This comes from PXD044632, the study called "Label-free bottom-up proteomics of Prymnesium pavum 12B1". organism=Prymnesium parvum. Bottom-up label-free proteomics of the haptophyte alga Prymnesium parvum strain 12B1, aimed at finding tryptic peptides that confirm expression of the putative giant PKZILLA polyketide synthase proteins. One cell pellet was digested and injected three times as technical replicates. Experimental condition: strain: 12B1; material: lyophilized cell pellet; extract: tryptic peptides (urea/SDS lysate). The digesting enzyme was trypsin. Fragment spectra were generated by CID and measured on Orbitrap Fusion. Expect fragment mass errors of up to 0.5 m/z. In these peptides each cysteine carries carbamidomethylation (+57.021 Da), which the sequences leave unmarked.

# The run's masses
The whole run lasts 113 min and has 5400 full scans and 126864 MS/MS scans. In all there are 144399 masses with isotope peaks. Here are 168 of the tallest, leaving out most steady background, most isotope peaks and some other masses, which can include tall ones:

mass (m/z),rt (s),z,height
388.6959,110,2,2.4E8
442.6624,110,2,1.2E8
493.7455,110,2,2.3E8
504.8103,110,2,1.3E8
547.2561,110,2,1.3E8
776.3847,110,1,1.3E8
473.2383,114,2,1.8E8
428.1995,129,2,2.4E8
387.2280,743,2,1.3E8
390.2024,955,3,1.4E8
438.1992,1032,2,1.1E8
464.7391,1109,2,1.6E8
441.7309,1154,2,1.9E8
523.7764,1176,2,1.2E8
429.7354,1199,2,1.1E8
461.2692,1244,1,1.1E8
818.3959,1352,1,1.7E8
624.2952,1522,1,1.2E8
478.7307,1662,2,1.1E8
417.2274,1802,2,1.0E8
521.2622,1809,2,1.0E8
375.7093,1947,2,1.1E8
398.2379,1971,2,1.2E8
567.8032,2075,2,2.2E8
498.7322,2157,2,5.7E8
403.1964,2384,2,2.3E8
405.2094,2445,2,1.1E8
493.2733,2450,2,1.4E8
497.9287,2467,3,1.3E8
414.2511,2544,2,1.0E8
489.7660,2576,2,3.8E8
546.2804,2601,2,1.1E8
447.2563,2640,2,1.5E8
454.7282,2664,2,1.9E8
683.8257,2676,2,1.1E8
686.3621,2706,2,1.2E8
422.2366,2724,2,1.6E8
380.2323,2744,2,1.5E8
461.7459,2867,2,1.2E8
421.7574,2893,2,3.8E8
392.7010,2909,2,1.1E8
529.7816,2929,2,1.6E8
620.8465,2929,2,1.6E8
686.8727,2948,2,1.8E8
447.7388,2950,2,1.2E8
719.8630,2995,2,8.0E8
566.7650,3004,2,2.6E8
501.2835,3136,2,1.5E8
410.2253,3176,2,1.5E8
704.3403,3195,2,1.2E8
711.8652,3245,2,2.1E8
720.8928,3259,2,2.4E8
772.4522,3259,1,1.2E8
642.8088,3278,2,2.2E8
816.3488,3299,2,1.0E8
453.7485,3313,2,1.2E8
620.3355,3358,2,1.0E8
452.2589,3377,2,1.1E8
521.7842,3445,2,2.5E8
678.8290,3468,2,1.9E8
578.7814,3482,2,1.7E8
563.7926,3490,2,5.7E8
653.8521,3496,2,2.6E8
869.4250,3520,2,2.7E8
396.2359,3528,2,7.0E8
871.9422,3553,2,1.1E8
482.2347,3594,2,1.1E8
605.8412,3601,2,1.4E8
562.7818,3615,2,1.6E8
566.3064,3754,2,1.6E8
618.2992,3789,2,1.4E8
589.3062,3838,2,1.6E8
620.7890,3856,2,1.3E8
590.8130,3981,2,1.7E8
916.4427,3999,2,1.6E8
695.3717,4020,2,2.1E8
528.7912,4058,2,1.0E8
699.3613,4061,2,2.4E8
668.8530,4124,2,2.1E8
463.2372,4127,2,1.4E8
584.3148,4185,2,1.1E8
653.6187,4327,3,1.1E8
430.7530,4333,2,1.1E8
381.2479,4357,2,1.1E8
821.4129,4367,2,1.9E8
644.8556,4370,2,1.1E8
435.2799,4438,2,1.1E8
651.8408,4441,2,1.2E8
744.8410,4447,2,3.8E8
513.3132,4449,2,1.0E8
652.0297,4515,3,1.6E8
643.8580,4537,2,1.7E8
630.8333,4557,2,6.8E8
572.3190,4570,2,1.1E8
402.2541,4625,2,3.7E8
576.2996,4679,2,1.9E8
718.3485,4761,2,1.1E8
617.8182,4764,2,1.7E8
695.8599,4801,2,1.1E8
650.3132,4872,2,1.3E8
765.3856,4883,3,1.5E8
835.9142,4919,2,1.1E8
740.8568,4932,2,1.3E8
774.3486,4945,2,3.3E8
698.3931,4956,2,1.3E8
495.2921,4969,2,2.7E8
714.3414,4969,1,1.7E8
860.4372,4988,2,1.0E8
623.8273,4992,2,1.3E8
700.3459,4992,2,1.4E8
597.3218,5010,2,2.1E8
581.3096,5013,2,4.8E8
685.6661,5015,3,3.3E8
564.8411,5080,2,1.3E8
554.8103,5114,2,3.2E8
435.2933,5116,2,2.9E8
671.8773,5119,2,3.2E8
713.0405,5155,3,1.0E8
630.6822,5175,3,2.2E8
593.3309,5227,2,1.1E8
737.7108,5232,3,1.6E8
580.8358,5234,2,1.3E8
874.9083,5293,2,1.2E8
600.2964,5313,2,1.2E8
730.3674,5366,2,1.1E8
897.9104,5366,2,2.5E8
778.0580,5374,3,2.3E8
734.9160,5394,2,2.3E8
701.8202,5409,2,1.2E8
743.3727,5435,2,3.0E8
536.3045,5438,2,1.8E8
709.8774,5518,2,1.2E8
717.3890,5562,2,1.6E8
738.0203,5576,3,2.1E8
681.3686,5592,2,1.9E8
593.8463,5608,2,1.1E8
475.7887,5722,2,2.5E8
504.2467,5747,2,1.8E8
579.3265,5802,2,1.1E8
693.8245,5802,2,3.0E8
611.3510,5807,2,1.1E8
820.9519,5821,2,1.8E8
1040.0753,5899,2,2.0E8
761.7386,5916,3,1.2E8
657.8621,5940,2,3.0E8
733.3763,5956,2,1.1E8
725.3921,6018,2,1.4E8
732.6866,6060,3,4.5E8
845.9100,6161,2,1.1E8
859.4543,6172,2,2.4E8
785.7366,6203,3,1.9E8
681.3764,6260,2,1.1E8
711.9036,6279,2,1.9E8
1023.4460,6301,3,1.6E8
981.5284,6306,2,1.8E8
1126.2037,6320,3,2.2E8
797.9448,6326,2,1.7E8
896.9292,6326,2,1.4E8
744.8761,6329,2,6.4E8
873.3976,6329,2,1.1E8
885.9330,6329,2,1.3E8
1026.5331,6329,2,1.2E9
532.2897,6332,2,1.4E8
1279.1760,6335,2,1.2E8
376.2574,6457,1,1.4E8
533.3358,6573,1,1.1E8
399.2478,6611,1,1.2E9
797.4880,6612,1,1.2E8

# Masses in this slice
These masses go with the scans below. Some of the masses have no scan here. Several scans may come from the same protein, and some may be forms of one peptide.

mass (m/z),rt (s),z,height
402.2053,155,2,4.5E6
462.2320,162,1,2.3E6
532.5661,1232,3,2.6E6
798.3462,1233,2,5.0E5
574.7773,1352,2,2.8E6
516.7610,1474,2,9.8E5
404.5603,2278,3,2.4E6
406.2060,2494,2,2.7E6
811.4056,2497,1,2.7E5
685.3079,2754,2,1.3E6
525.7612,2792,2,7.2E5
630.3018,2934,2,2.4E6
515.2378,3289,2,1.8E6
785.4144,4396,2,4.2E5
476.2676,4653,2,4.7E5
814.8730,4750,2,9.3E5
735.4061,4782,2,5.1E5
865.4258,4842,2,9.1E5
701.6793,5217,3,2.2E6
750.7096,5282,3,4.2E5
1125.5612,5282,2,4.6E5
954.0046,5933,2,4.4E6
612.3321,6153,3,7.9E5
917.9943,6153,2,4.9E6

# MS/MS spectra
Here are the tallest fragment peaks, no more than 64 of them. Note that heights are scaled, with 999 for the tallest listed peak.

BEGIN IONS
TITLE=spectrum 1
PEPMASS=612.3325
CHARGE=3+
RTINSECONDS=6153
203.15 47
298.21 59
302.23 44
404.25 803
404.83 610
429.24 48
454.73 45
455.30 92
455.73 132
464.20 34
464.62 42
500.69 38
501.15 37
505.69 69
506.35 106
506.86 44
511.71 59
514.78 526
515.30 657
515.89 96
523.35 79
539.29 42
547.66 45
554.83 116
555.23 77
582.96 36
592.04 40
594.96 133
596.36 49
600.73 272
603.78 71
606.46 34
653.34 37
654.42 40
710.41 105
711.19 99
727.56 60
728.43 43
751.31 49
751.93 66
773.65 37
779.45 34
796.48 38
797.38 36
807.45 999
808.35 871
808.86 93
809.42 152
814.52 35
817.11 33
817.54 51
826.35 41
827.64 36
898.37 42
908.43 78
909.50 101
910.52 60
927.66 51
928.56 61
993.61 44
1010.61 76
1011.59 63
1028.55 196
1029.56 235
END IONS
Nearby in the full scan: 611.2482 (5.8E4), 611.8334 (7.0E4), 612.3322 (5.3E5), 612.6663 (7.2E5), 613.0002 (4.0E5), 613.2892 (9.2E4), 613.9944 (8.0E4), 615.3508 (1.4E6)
Call: TTLLNALSLTPGGGTAYGK
Assignment confidence: 0.99
Peak identities:
ion	m/z
y(5)	539.29
y(7) +GG	653.34
y(8) +G	710.41
y(9) +P	807.45
y(9)++	404.25
y(10) +T	908.43
y(10)++	454.73
y(12)++ +SL	554.83
b(2) +TT	203.15
b(4) +LL	429.24
b(7) +NAL	727.56
b(8) +S	814.52
b(9) +L	927.66
b(10) +T	1028.55
b(10)++	514.78
b(3)-H2O	298.21
b(8)-H2O	796.48
b(9)-H2O	909.50
b(9)-H2O++ or b(9)-NH3++	455.73
b(9)-H2O M+1	910.52

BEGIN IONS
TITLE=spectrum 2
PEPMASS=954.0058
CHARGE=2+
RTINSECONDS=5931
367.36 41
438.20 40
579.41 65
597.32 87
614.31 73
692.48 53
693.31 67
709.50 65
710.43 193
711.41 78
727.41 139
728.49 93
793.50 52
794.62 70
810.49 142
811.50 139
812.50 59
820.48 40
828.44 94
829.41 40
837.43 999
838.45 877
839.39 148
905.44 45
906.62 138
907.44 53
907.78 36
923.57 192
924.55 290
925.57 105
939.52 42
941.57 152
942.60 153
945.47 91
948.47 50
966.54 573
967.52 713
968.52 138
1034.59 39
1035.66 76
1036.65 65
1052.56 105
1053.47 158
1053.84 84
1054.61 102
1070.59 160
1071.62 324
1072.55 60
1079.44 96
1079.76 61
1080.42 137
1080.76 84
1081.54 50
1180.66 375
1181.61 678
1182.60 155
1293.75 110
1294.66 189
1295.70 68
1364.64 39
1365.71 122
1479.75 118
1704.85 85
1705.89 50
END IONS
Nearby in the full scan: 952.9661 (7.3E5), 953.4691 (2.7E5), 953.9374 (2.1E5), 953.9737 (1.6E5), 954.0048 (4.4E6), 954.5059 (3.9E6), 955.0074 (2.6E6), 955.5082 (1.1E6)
Call: TTLLNAITLEPSGGTAYGK
Assignment confidence: 0.99
Peak identities:
ion	m/z
y(3) +YGK	367.36
y(4) +A	438.20
y(9)	837.43
y(10) +E	966.54
y(11) +L	1079.44
y(12) +T	1180.66
y(14) +AI	1364.64
y(17) +LLN	1704.85
b(6)	614.31
b(7) +I	727.41
b(8) +T	828.44
b(9) +L	941.57
b(10) +E	1070.59
y(6)-NH3	579.41
y(9)-NH3	820.48
y(10)-H2O	948.47
b(6)-NH3	597.32
b(7)-H2O	709.50
b(7)-NH3	710.43
b(8)-H2O	810.49
b(9)-H2O	923.57
b(9)-NH3	924.55
b(10)-H2O	1052.56
b(13)-NH3	1294.66
y(13) or b(13)-H2O	1293.75
b(7)-NH3 M+1	711.41
b(8) M+1	829.41
b(9)-NH3 M+1	925.57
b(13)-NH3 M+1	1295.70
y(17) M+1	1705.89

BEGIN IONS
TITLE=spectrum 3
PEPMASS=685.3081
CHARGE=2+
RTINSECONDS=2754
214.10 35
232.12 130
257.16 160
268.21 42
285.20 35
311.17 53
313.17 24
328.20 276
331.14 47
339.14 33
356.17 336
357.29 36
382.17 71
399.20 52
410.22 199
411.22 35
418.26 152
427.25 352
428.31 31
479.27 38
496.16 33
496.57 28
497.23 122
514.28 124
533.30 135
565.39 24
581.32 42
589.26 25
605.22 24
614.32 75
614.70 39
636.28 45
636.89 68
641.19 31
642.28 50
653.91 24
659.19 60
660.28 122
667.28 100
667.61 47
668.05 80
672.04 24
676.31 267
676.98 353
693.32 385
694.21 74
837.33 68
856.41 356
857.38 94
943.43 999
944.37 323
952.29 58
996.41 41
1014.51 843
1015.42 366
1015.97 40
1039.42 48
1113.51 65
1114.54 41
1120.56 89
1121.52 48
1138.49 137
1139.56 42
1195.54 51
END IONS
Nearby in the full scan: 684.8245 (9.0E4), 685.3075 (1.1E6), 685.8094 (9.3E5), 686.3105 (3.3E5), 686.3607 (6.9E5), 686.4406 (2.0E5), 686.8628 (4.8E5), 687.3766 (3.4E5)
Call: AANVASYCDSVGR
Assignment confidence: 0.99
Peak identities:
ion	m/z
y(2) +GR	232.12
y(3) +V	331.14
y(4) +S	418.26
y(5) +D	533.30
y(6) +C	693.32
y(7) +Y	856.41
y(8) +S	943.43
y(9) +A	1014.51
y(10) +V	1113.51
y(11)++ +N	614.32
b(3) +AAN	257.16
b(4) +V	356.17
b(5) +A	427.25
b(6) +S	514.28
b(8) +YC	837.33
b(9) +D	952.29
b(10) +S	1039.42
b(11) +V	1138.49
b(12) +G	1195.54
y(2)-H2O	214.10
y(3)-H2O	313.17
y(9)-H2O	996.41
b(4)-NH3	339.14
b(5)-NH3	410.22
b(6)-NH3	497.23
b(7)-NH3	660.28
b(11)-H2O	1120.56
a(4)	328.20
a(5)	399.20
b(4) M+1	357.29
b(5)-NH3 M+1	411.22
b(5) M+1	428.31
y(6) M+1	694.21
y(7) M+1	857.38
y(8) M+1	944.37
y(9) M+1	1015.42
y(10) M+1	1114.54
b(11) M+1	1139.56

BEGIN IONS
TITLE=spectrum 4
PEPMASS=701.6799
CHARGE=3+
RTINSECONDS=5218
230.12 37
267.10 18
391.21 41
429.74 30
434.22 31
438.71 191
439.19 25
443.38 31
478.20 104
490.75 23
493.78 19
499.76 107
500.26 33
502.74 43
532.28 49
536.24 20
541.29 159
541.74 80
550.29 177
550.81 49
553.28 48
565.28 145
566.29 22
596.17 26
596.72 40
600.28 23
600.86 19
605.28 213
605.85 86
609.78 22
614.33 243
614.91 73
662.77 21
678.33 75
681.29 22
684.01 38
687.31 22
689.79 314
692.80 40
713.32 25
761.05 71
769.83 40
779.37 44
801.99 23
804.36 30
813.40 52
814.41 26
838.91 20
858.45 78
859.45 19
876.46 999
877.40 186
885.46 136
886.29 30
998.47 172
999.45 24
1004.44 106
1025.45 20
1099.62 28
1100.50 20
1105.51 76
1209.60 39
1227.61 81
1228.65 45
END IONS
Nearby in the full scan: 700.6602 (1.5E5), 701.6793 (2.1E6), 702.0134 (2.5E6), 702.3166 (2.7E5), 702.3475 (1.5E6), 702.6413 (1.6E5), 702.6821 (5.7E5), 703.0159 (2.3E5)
Call: EHLDFATALTQPTLSSSER
Assignment confidence: 0.99
Peak identities:
ion	m/z
y(3) +SER	391.21
y(4) +S	478.20
y(5) +S	565.28
y(6) +L	678.33
y(7) +T	779.37
y(8) +P	876.46
y(8)++	438.71
y(9) +Q	1004.44
y(9)++	502.74
y(10) +T	1105.51
y(10)++	553.28
y(11)++ +L	609.78
b(2) +EH	267.10
b(8)	885.46
b(8)++	443.38
b(9) +L	998.47
b(9)++	499.76
b(10) +T	1099.62
b(10)++	550.29
b(11) +Q	1227.61
b(12)++ +P	662.77
b(14)++ +TL	769.83
b(15)++ +S	813.40
y(8)-H2O	858.45
b(9)-H2O++	490.75
b(10)-H2O++	541.29
b(11)-H2O	1209.60
b(11)-H2O++	605.28
b(11)++ or a(5)	614.33
y(5) M+1	566.29
y(8) M+1	877.40
b(8) M+1	886.29
b(9) M+1	999.45
b(10) M+1	1100.50
b(11) M+1	1228.65

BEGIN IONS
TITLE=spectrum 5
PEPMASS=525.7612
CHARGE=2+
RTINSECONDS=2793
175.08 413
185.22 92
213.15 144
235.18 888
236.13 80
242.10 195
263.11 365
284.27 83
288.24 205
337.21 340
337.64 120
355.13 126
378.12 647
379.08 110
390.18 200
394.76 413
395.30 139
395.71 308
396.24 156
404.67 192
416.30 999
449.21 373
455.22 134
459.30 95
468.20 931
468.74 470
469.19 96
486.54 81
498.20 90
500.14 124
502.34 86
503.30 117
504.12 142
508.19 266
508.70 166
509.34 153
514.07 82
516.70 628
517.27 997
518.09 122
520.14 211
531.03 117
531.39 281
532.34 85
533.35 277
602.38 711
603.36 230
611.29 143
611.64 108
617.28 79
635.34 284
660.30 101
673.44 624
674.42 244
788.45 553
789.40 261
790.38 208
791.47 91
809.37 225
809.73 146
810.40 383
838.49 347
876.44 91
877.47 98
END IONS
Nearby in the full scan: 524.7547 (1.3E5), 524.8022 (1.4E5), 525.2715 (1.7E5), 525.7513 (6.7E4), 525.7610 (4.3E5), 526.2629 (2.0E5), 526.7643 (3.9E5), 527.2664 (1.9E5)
Call: DFDAADKLR
Assignment confidence: 0.99
Peak identities:
ion	m/z
y(1) +R	175.08
y(2) +L	288.24
y(3) +K	416.30
y(4) +D	531.39
y(5) +A	602.38
y(6) +A	673.44
y(6)++	337.21
y(7) +D	788.45
y(7)++	394.76
y(8)++ +F	468.20
b(2) +DF	263.11
b(3) +D	378.12
b(4) +A	449.21
b(5) +A	520.14
b(6) +D	635.34
b(8) +KL	876.44
b(6)-H2O	617.28
a(2)	235.18
prec-H2O++	516.70
b(3) M+1	379.08
y(4) M+1	532.34
y(5) M+1	603.36
y(6) M+1	674.42
y(7) M+1	789.40

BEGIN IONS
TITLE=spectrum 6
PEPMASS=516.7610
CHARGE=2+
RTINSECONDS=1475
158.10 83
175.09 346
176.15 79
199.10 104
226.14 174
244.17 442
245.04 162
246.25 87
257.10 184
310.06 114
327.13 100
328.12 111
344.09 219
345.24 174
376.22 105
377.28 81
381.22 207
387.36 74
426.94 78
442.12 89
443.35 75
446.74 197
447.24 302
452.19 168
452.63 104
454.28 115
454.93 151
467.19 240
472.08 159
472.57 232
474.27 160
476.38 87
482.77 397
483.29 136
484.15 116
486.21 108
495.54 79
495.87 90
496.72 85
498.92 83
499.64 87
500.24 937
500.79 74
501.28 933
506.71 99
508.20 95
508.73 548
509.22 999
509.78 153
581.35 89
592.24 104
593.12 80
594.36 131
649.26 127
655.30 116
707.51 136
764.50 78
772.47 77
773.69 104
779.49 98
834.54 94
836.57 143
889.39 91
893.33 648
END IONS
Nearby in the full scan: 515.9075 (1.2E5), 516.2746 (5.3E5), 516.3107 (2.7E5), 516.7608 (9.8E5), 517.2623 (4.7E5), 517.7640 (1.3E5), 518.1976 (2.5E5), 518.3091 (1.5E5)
Call: unknown

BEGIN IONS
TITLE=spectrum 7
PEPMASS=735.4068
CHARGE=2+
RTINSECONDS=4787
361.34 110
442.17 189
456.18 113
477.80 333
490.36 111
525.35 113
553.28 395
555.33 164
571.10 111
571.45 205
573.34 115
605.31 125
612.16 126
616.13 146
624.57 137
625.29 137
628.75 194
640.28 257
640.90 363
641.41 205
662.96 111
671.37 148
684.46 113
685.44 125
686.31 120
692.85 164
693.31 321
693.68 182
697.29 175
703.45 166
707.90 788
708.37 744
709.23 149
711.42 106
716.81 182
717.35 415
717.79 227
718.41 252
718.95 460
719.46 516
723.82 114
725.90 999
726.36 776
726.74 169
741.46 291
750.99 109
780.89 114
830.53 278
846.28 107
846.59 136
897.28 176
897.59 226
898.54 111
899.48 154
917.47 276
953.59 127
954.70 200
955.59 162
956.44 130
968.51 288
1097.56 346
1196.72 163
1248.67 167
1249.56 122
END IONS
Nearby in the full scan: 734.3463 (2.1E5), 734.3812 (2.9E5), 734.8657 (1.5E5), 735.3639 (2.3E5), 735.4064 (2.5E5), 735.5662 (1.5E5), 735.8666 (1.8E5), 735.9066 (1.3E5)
Call: VLVQLAQM(ox)EGPLR
Assignment confidence: 0.90
Peak identities:
ion	m/z
y(4)	442.17
y(5) +E	571.45
y(7) +QM(ox)	846.59
y(8) +A	917.47
b(5)	553.28
b(6) +A	624.57
b(8) +QM(ox)	899.48
a(5)	525.35
prec-H2O++	726.36

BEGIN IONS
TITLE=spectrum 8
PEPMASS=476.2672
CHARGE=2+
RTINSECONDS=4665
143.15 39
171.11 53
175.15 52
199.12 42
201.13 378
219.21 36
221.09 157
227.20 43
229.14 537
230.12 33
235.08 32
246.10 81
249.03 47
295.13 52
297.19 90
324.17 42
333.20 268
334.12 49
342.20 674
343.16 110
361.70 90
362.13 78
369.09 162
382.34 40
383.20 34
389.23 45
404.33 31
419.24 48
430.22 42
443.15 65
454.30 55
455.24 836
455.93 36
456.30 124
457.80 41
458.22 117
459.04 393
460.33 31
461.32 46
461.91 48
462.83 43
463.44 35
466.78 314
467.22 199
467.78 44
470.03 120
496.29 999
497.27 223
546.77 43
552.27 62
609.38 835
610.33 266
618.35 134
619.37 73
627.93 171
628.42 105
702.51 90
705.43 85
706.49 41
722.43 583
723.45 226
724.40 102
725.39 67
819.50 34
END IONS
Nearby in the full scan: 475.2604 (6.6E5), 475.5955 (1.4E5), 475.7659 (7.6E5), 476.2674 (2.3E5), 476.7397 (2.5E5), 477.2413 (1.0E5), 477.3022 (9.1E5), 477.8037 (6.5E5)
Call: DLLLYSAR as its M+1 isotope
Assignment confidence: 0.99
Peak identities:
ion	m/z
y(1) +R	175.15
y(2) +A	246.10
y(3) +S	333.20
y(4) +Y	496.29
y(5) +L	609.38
y(6) +L	722.43
y(6)++	361.70
b(2) +DL	229.14
b(3) +L	342.20
b(4) +L	455.24
b(5) +Y	618.35
b(6) +S	705.43
b(3)-H2O	324.17
a(2)	201.13
prec-H2O++	466.78
y(4) M+1	497.27
y(5) M+1	610.33
b(5) M+1	619.37
b(6) M+1	706.49
y(6) M+1	723.45

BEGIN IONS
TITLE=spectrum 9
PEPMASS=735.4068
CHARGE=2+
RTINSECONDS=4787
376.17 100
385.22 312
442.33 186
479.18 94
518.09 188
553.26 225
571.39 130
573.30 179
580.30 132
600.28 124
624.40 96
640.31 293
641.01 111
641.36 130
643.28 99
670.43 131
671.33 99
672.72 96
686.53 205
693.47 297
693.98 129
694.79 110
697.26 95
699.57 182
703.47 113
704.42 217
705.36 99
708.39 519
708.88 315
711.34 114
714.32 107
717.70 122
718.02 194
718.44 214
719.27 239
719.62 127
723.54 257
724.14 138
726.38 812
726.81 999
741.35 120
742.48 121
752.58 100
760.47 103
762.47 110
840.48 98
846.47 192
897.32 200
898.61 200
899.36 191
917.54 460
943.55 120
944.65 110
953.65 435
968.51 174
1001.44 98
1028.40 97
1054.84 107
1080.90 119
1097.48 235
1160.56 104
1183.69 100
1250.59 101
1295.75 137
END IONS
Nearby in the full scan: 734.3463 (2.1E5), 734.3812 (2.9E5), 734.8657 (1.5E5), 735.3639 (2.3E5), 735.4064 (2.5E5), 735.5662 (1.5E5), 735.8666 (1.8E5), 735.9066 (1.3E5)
The same precursor as scan 7 and at about the same time. Recurring here: that scan's b(6), y(4), y(5), y(7) and y(8).
Call: VLVQLAQM(ox)EGPLR
Assignment confidence: 0.99
Peak identities:
ion	m/z
y(3) +PLR	385.22
y(4) +G	442.33
y(5) +E	571.39
y(6) +M(ox)	718.44
y(7) +Q	846.47
y(8) +A	917.54
b(6)	624.40
b(7) +Q	752.58
b(9) +M(ox)E	1028.40
b(12) +GPL	1295.75
b(5) or y(5)-H2O	553.26
b(8) or y(8)-H2O	899.36
prec-H2O++	726.81

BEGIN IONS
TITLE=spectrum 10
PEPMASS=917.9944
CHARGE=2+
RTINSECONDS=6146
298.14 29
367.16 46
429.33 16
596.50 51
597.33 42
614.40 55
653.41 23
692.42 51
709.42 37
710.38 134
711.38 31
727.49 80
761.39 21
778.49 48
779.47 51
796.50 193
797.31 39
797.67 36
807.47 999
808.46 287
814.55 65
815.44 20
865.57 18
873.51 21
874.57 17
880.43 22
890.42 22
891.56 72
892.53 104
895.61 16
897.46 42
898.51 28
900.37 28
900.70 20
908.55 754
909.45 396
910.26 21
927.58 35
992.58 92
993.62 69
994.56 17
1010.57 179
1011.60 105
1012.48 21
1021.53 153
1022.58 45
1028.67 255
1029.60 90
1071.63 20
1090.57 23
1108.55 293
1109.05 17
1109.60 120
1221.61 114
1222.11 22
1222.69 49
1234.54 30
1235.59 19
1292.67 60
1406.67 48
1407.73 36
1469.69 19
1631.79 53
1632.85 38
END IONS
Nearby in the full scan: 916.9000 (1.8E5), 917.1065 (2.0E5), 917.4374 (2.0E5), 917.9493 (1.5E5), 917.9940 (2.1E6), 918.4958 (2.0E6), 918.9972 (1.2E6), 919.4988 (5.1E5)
Same neutral mass as scan 1, at another charge and at about the same time. The peaks in common include that scan's b(7), b(8), b(9), b(10), y(7), y(8), y(9) and y(10).
Call: TTLLNALSLTPGGGTAYGK
Assignment confidence: 0.99
Peak identities:
ion	m/z
y(3) +YGK	367.16
y(7)	653.41
y(8) +G	710.38
y(9) +P	807.47
y(10) +T	908.55
y(11) +L	1021.53
y(12) +S	1108.55
y(13) +L	1221.61
y(14) +A	1292.67
y(15) +N	1406.67
b(4)	429.33
b(6) +NA	614.40
b(7) +L	727.49
b(8) +S	814.55
b(9) +L	927.58
b(10) +T	1028.67
b(17)	1631.79
y(8)-H2O	692.42
y(10)-H2O	890.42
y(10)-NH3	891.56
y(12)-H2O	1090.57
b(3)-H2O	298.14
b(7)-H2O	709.42
b(8)-H2O	796.50
b(10)-H2O	1010.57
y(8) M+1	711.38
b(8)-H2O M+1	797.31
y(9) M+1	808.46
b(8) M+1	815.44
y(11) M+1	1022.58
b(10) M+1	1029.60
y(15) M+1	1407.73

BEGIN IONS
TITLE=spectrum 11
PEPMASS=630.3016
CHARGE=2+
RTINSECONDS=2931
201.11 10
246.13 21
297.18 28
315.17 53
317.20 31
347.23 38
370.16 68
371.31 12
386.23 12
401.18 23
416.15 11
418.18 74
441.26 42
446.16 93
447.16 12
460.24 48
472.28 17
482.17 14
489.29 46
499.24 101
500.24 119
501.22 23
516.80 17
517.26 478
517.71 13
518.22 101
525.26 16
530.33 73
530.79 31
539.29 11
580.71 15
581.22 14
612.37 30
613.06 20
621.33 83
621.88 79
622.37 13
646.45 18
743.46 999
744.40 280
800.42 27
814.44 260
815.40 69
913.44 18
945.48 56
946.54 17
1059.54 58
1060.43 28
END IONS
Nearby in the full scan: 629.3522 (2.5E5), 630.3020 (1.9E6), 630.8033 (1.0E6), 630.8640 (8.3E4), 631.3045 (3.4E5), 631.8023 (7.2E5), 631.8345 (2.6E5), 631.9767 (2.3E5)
Call: VTNMAPGELGDR
Assignment confidence: 0.99
Peak identities:
ion	m/z
y(3) +GDR	347.23
y(4) +L	460.24
y(7) +PGE	743.46
y(8) +A	814.44
y(9) +M	945.48
y(10) +N	1059.54
y(10)++	530.33
b(3) +VTN	315.17
b(4) +M	446.16
b(5) +A	517.26
b(8) +PGE	800.42
b(9) +L	913.44
b(3)-H2O	297.18
b(5)-H2O	499.24
b(5)-NH3	500.24
a(4)	418.18
a(5)	489.29
prec-H2O++	621.33
b(4) M+1	447.16
b(5)-NH3 M+1	501.22
y(7) M+1	744.40
y(8) M+1	815.40
y(9) M+1	946.54
y(10) M+1	1060.43

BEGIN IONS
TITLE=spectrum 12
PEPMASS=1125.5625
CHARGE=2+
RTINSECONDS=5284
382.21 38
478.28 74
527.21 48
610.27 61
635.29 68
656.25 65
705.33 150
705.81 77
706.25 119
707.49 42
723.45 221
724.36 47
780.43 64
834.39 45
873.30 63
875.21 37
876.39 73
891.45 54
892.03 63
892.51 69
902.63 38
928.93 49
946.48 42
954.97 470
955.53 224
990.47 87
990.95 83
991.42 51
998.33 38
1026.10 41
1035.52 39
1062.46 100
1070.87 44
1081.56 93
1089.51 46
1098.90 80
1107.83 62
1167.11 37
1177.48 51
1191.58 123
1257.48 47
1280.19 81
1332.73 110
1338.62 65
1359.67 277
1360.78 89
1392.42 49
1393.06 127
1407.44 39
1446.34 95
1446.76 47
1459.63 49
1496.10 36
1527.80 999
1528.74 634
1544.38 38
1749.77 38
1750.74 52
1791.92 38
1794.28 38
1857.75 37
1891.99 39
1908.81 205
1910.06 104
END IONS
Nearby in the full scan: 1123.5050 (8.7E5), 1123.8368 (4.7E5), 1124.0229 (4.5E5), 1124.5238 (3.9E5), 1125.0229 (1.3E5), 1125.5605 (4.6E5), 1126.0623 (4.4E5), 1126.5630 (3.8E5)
Call: GAAAAPNGLPAPAESGSGGWASVVR
Assignment confidence: 0.90
Peak identities:
ion	m/z
y(11)	1062.46
y(12) +E	1191.58
y(14) +PA	1359.67
y(16) +PA	1527.80
y(20)	1908.81
y(20)++	954.97
y(21)++ +A	990.47
y(22)++ +A	1026.10
b(8)	610.27
b(9) +L	723.45
b(11) +PA	891.45
b(16)	1332.73
y(20)-NH3	1891.99
b(9)-H2O	705.33
b(11)-H2O	873.30
b(15)-H2O	1257.48
b(18)-NH3	1459.63
b(9) M+1	724.36
y(14) M+1	1360.78
y(16) M+1	1528.74

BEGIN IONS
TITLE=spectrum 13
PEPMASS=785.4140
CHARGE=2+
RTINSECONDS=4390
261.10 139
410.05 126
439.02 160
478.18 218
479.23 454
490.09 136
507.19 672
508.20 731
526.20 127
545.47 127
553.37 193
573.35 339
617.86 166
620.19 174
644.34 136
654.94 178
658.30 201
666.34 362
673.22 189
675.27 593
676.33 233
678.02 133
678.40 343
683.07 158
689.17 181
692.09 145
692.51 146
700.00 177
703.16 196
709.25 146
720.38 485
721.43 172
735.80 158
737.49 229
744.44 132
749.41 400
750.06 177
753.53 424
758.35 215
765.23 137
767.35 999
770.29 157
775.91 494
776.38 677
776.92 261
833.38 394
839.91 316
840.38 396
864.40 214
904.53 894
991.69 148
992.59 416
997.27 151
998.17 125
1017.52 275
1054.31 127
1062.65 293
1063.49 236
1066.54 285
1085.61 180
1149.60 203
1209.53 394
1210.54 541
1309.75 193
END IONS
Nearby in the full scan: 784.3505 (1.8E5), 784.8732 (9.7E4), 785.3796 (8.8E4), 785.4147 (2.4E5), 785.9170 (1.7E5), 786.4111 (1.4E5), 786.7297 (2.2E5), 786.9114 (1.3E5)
Call: VPAGEVLALM(ox)GPSGAGK
Assignment confidence: 0.90
Peak identities:
ion	m/z
y(7)	573.35
y(8) +M(ox)	720.38
y(9) +L	833.38
y(10) +A	904.53
y(11) +L	1017.52
y(16)++	735.80
b(6)	553.37
b(7) +L	666.34
b(8) +A	737.49
prec-H2O++	776.38
y(8) M+1	721.43

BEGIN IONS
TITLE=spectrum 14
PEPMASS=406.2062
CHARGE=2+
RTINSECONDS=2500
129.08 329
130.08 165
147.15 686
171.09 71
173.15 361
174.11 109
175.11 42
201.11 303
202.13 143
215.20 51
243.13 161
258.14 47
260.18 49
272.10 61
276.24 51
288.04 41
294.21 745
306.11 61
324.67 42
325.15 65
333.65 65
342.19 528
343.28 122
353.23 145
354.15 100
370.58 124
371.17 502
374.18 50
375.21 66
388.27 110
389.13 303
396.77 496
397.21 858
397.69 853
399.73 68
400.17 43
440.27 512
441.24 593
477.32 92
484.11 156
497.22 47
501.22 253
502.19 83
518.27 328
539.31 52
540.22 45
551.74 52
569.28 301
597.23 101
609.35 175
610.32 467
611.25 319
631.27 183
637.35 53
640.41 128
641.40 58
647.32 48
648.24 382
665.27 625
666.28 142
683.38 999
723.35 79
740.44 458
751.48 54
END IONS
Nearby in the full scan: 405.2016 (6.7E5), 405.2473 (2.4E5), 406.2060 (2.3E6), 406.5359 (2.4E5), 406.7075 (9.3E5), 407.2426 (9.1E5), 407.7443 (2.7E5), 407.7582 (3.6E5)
Call: AGNQFFK
Assignment confidence: 0.99
Peak identities:
ion	m/z
y(1) +K	147.15
y(2) +F	294.21
y(3) +F	441.24
y(4) +Q	569.28
y(5) +N	683.38
y(5)++	342.19
y(6) +G	740.44
b(2) +AG	129.08
b(3) +N	243.13
b(4) +Q	371.17
b(5) +F	518.27
b(6) +F	665.27
y(2)-H2O	276.24
y(6)-NH3	723.35
b(4)-H2O	353.23
b(5)-NH3	501.22
b(6)-H2O	647.32
a(3)	215.20
a(6)	637.35
prec-H2O++	397.21
b(5)-NH3 M+1	502.19
b(6) M+1	666.28

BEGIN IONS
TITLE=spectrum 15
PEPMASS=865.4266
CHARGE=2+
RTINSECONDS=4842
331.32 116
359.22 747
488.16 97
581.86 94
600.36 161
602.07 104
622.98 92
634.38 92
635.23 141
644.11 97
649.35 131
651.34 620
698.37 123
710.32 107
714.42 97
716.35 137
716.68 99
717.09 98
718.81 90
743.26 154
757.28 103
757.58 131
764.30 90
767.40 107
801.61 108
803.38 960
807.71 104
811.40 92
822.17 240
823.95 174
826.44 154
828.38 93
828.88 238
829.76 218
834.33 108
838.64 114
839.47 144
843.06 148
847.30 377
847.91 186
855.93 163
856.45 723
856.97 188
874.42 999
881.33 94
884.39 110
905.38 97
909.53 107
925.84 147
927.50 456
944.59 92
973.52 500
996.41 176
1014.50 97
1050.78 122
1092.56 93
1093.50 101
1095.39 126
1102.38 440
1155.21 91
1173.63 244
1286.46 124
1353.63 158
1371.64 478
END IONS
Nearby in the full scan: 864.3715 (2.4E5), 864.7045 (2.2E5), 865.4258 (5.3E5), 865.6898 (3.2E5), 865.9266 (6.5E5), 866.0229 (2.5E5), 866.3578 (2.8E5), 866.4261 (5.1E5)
Call: LLGCLAEVASNNEPSR
Assignment confidence: 0.99
Peak identities:
ion	m/z
y(3) +PSR	359.22
y(4) +E	488.16
y(6) +NN	716.35
y(7) +S	803.38
y(8) +A	874.42
y(9) +V	973.52
y(10) +E	1102.38
y(11) +A	1173.63
y(12)++ +L	644.11
b(7)	757.28
b(9) +VA	927.50
b(10) +S	1014.50
b(13) +NNE	1371.64
y(6)-H2O	698.37
b(9)-H2O	909.53
b(13)-H2O	1353.63
a(6)	600.36

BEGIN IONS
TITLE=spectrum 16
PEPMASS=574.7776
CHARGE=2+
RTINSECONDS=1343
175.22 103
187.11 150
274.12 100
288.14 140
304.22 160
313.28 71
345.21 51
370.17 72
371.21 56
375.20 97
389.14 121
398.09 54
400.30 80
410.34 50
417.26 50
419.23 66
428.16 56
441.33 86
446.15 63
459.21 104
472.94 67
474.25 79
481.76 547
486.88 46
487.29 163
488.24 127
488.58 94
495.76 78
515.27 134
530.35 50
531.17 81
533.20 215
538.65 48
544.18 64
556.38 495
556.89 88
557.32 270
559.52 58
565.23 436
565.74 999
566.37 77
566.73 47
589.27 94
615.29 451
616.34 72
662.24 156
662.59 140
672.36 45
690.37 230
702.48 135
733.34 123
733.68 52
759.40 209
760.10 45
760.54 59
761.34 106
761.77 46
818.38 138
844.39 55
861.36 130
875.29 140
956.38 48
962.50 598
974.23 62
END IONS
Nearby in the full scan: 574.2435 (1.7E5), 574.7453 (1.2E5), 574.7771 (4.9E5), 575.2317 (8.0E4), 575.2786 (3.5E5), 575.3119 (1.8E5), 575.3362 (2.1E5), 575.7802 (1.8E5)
Call: SVSGGATDEAVR
Assignment confidence: 0.99
Peak identities:
ion	m/z
y(1) +R	175.22
y(3) +AV	345.21
y(4) +E	474.25
y(5) +D	589.27
y(6) +T	690.37
y(7) +A	761.34
y(8) +G	818.38
y(10) +SG	962.50
y(10)++	481.76
y(11)++ +V	531.17
b(2) +SV	187.11
b(6)	459.21
y(6)-H2O	672.36
b(4)-H2O	313.28
b(5)-H2O	370.17
b(11)-H2O	956.38
y(2) or b(3)	274.12
b(10) or y(9)	875.29
prec-H2O++	565.74

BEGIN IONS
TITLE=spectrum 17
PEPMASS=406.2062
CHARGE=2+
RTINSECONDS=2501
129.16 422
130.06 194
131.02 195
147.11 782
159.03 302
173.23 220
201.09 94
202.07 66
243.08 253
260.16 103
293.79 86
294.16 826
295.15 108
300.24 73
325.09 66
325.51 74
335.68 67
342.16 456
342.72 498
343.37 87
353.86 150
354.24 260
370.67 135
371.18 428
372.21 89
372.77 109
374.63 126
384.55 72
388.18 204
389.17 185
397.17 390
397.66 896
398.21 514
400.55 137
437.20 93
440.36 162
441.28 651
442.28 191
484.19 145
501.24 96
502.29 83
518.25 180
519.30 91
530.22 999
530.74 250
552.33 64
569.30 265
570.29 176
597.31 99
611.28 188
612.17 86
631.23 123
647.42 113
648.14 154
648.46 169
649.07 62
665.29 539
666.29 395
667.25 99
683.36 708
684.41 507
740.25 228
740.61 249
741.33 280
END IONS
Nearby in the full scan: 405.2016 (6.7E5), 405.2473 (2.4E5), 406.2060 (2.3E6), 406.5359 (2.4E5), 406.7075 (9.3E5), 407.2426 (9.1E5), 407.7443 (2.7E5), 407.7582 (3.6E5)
Same precursor as scan 14 and at about the same time. The peaks in common include scan 14's b(6), y(1), y(2), y(3), y(4), y(5), y(5)++ and y(6).
Call: AGNQFFK
Assignment confidence: 0.99
Peak identities:
ion	m/z
y(1) +K	147.11
y(2) +F	294.16
y(3) +F	441.28
y(4) +Q	569.30
y(5) +N	683.36
y(5)++	342.16
y(6) +G	740.25
y(6)++	370.67
b(2) +AG	129.16
b(3) +N	243.08
b(4) +Q	371.18
b(5) +F	518.25
b(6) +F	665.29
y(4)-NH3	552.33
b(5)-NH3	501.24
prec-H2O++	397.17
b(4) M+1	372.21
y(3) M+1	442.28

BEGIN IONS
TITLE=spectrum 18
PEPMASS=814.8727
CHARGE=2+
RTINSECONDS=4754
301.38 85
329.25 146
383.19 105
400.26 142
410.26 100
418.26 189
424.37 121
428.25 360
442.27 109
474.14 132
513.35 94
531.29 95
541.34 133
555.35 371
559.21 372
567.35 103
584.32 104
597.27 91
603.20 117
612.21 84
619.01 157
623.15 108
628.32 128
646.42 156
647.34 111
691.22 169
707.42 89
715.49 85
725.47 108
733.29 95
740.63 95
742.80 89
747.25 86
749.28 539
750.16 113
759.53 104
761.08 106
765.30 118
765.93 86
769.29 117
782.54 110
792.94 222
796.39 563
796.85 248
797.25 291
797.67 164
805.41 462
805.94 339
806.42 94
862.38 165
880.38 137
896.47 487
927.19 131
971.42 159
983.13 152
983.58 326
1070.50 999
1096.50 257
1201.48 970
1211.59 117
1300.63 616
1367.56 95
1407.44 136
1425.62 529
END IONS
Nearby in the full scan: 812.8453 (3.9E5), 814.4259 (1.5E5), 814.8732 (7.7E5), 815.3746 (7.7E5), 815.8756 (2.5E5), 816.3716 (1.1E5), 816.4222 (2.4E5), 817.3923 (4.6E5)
Call: SGAIVMSSFSDEDVGK
Assignment confidence: 0.98
Peak identities:
ion	m/z
y(4)	418.26
y(7) +SDE	749.28
y(8) +F	896.47
y(9) +S	983.58
y(10) +S	1070.50
y(11) +M	1201.48
y(12) +V	1300.63
y(13)++ +I	707.42
y(14)++ +A	742.80
b(4)	329.25
b(5) +V	428.25
b(6) +M	559.21
b(7) +S	646.42
b(8) +S	733.29
b(9) +F	880.38
b(12) +SDE	1211.59
b(14) +DV	1425.62
b(5)-H2O	410.26
b(6)-H2O	541.34
b(7)-H2O	628.32
b(9)-H2O	862.38
a(6)	531.29
a(5) or y(4)-H2O	400.26
prec-H2O++	805.41
y(7) M+1	750.16

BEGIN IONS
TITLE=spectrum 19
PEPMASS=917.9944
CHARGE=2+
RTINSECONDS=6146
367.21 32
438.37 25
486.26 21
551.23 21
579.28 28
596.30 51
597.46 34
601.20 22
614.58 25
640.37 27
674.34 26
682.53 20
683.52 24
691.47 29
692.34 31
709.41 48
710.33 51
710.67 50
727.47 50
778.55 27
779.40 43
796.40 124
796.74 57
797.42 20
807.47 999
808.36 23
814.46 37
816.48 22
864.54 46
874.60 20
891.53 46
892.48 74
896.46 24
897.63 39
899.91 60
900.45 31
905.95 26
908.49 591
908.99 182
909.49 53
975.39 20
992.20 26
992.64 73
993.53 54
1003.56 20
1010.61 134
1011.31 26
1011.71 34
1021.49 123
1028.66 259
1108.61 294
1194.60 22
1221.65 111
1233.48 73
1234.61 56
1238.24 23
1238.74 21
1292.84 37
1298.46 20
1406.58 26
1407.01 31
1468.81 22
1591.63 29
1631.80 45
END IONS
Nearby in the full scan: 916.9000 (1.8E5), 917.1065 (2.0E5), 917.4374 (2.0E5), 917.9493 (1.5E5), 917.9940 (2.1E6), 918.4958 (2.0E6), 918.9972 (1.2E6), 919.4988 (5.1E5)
Same precursor as scan 10 and at about the same time. Shared peaks include that scan's b(17), y(3), y(9), y(10), y(11), y(12), y(13) and y(14).
Call: TTLLNALSLTPGGGTAYGK
Assignment confidence: 0.99
Peak identities:
ion	m/z
y(3) +YGK	367.21
y(4) +A	438.37
y(9)	807.47
y(10) +T	908.49
y(11) +L	1021.49
y(12) +S	1108.61
y(13) +L	1221.65
y(14) +A	1292.84
b(7)	727.47
b(8) +S	814.46
b(10) +LT	1028.66
b(16)	1468.81
b(17) +Y	1631.80
y(6)-NH3	579.28
y(8)-H2O	692.34
y(10)-NH3	891.53
y(11)-H2O	1003.56
b(7)-H2O	709.41
b(8)-H2O	796.40
b(10)-H2O	1010.61
prec-H2O++	908.99
y(9) M+1	808.36

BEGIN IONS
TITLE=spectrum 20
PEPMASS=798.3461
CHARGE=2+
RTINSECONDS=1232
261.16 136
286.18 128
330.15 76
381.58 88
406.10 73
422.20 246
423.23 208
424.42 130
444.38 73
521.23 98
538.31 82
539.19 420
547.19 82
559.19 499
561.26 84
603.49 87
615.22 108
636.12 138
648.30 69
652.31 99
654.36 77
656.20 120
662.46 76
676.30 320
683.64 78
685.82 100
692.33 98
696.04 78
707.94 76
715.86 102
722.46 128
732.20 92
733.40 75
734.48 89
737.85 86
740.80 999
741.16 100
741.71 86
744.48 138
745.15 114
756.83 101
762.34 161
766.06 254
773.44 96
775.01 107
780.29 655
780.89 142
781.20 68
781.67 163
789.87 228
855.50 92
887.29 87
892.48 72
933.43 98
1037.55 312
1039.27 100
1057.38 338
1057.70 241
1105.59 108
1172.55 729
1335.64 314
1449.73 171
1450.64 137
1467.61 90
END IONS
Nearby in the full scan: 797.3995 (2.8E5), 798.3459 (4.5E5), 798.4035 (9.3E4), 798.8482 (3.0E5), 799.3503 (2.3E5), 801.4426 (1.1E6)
Call: DEASRPAGASDDYNK
Assignment confidence: 0.99
Peak identities:
ion	m/z
y(2) +NK	261.16
y(4) +DY	539.19
y(5) +D	654.36
y(10)	1037.55
y(13)++ +ASR	676.30
y(14)++ +E	740.80
b(5)	559.19
b(6) +P	656.20
b(9) +AGA	855.50
b(11) +SD	1057.38
b(12) +D	1172.55
b(13) +Y	1335.64
b(14) +N	1449.73
y(3)-H2O	406.10
y(4)-H2O	521.23
b(14) M+1	1450.64

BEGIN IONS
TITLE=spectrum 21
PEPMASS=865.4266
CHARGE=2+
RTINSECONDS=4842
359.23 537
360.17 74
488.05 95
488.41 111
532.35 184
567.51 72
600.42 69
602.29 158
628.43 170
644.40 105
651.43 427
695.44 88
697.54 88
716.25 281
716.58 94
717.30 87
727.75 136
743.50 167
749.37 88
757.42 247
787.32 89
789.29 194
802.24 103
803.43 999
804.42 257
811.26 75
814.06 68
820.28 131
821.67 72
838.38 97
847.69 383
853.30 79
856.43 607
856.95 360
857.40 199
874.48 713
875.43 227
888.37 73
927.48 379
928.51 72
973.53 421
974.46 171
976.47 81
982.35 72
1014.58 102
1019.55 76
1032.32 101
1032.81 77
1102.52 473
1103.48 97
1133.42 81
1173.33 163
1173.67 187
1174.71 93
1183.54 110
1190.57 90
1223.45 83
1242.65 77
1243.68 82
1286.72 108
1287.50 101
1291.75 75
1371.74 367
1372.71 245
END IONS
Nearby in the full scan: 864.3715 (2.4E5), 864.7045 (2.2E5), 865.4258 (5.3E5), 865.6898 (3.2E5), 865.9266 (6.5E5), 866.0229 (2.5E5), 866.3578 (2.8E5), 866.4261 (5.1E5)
The same precursor as scan 15 and at about the same time. The peaks in common include scan 15's y(3), y(4), y(6), y(7), y(8), y(9), y(10) and y(11).
Call: LLGCLAEVASNNEPSR
Assignment confidence: 0.99
Peak identities:
ion	m/z
y(3) +PSR	359.23
y(4) +E	488.41
y(5) +N	602.29
y(6) +N	716.25
y(7) +S	803.43
y(8) +A	874.48
y(9) +V	973.53
y(10) +E	1102.52
y(11) +A	1173.67
y(12) +L	1286.72
b(6)	628.43
b(7) +E	757.42
b(9) +VA	927.48
b(10) +S	1014.58
b(12) +NN	1242.65
b(13) +E	1371.74
y(14)-H2O++	743.50
b(8)-H2O	838.38
a(6)	600.42
prec-H2O++	856.43
y(3) M+1	360.17
y(7) M+1	804.42
y(8) M+1	875.43
b(9) M+1	928.51
y(9) M+1	974.46
y(10) M+1	1103.48
y(11) M+1	1174.71
b(13) M+1	1372.71

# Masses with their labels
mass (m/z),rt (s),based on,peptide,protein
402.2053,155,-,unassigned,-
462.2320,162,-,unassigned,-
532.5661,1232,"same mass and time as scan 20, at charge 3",DEASRPAGASDDYNK,ABC transporter domain-containing protein (A0AB34IN09)
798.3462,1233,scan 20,DEASRPAGASDDYNK,ABC transporter domain-containing protein (A0AB34IN09)
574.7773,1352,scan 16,SVSGGATDEAVR,Cysteinyl-tRNA ligase anticodon binding domain-containing protein (A0AB34IW13)
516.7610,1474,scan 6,unassigned,-
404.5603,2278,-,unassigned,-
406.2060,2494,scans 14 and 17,AGNQFFK,ABC transporter domain-containing protein (A0AB34IN09)
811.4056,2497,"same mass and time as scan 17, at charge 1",AGNQFFK,ABC transporter domain-containing protein (A0AB34IN09)
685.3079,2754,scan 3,AANVASYCDSVGR,ABC transporter domain-containing protein (A0AB34IN09)
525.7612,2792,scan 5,DFDAADKLR,Cysteinyl-tRNA ligase anticodon binding domain-containing protein (A0AB34IW13)
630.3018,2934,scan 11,VTNMAPGELGDR,ABC transporter domain-containing protein (A0AB34IN09)
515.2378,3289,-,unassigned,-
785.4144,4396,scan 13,VPAGEVLALM(ox)GPSGAGK,ABC transporter domain-containing protein (A0AB34IN09)
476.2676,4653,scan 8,DLLLYSAR as its M+1 isotope,ABC transporter domain-containing protein (A0AB34IN09)
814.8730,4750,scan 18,SGAIVMSSFSDEDVGK,Cysteinyl-tRNA ligase anticodon binding domain-containing protein (A0AB34IW13)
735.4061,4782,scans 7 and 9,VLVQLAQM(ox)EGPLR,Cysteinyl-tRNA ligase anticodon binding domain-containing protein (A0AB34IW13)
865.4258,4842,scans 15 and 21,LLGCLAEVASNNEPSR,Cysteinyl-tRNA ligase anticodon binding domain-containing protein (A0AB34IW13)
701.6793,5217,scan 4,EHLDFATALTQPTLSSSER,ABC transporter domain-containing protein (A0AB34IN09)
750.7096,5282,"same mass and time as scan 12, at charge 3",GAAAAPNGLPAPAESGSGGWASVVR,Cysteinyl-tRNA ligase anticodon binding domain-containing protein (A0AB34IW13)
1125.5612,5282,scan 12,GAAAAPNGLPAPAESGSGGWASVVR,Cysteinyl-tRNA ligase anticodon binding domain-containing protein (A0AB34IW13)
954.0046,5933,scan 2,TTLLNAITLEPSGGTAYGK,ABC transporter domain-containing protein (A0AB34IN09)
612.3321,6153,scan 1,TTLLNALSLTPGGGTAYGK,ABC transporter domain-containing protein (A0AB34IN09)
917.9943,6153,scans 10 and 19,TTLLNALSLTPGGGTAYGK,ABC transporter domain-containing protein (A0AB34IN09)

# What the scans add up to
- Scans 1, 2, 3, 4, 8, 10, 11, 13, 14, 17, 19 and 20: 9 peptides of ABC transporter domain-containing protein (AB1Y20_013293, A0AB34IN09). These scans cover residues 46-64, 98-116, 137-143, 230-242, 282-293, 316-323, 672-707 and 1274-1288 of its 1292 residues.
- Scans 5, 7, 9, 12, 15, 16, 18 and 21: 6 peptides of Cysteinyl-tRNA ligase anticodon binding domain-containing protein (AB1Y20_007417, A0AB34IW13). These scans cover residues 118-133, 181-193, 533-557, 588-599, 613-621 and 795-810 of its 961 residues.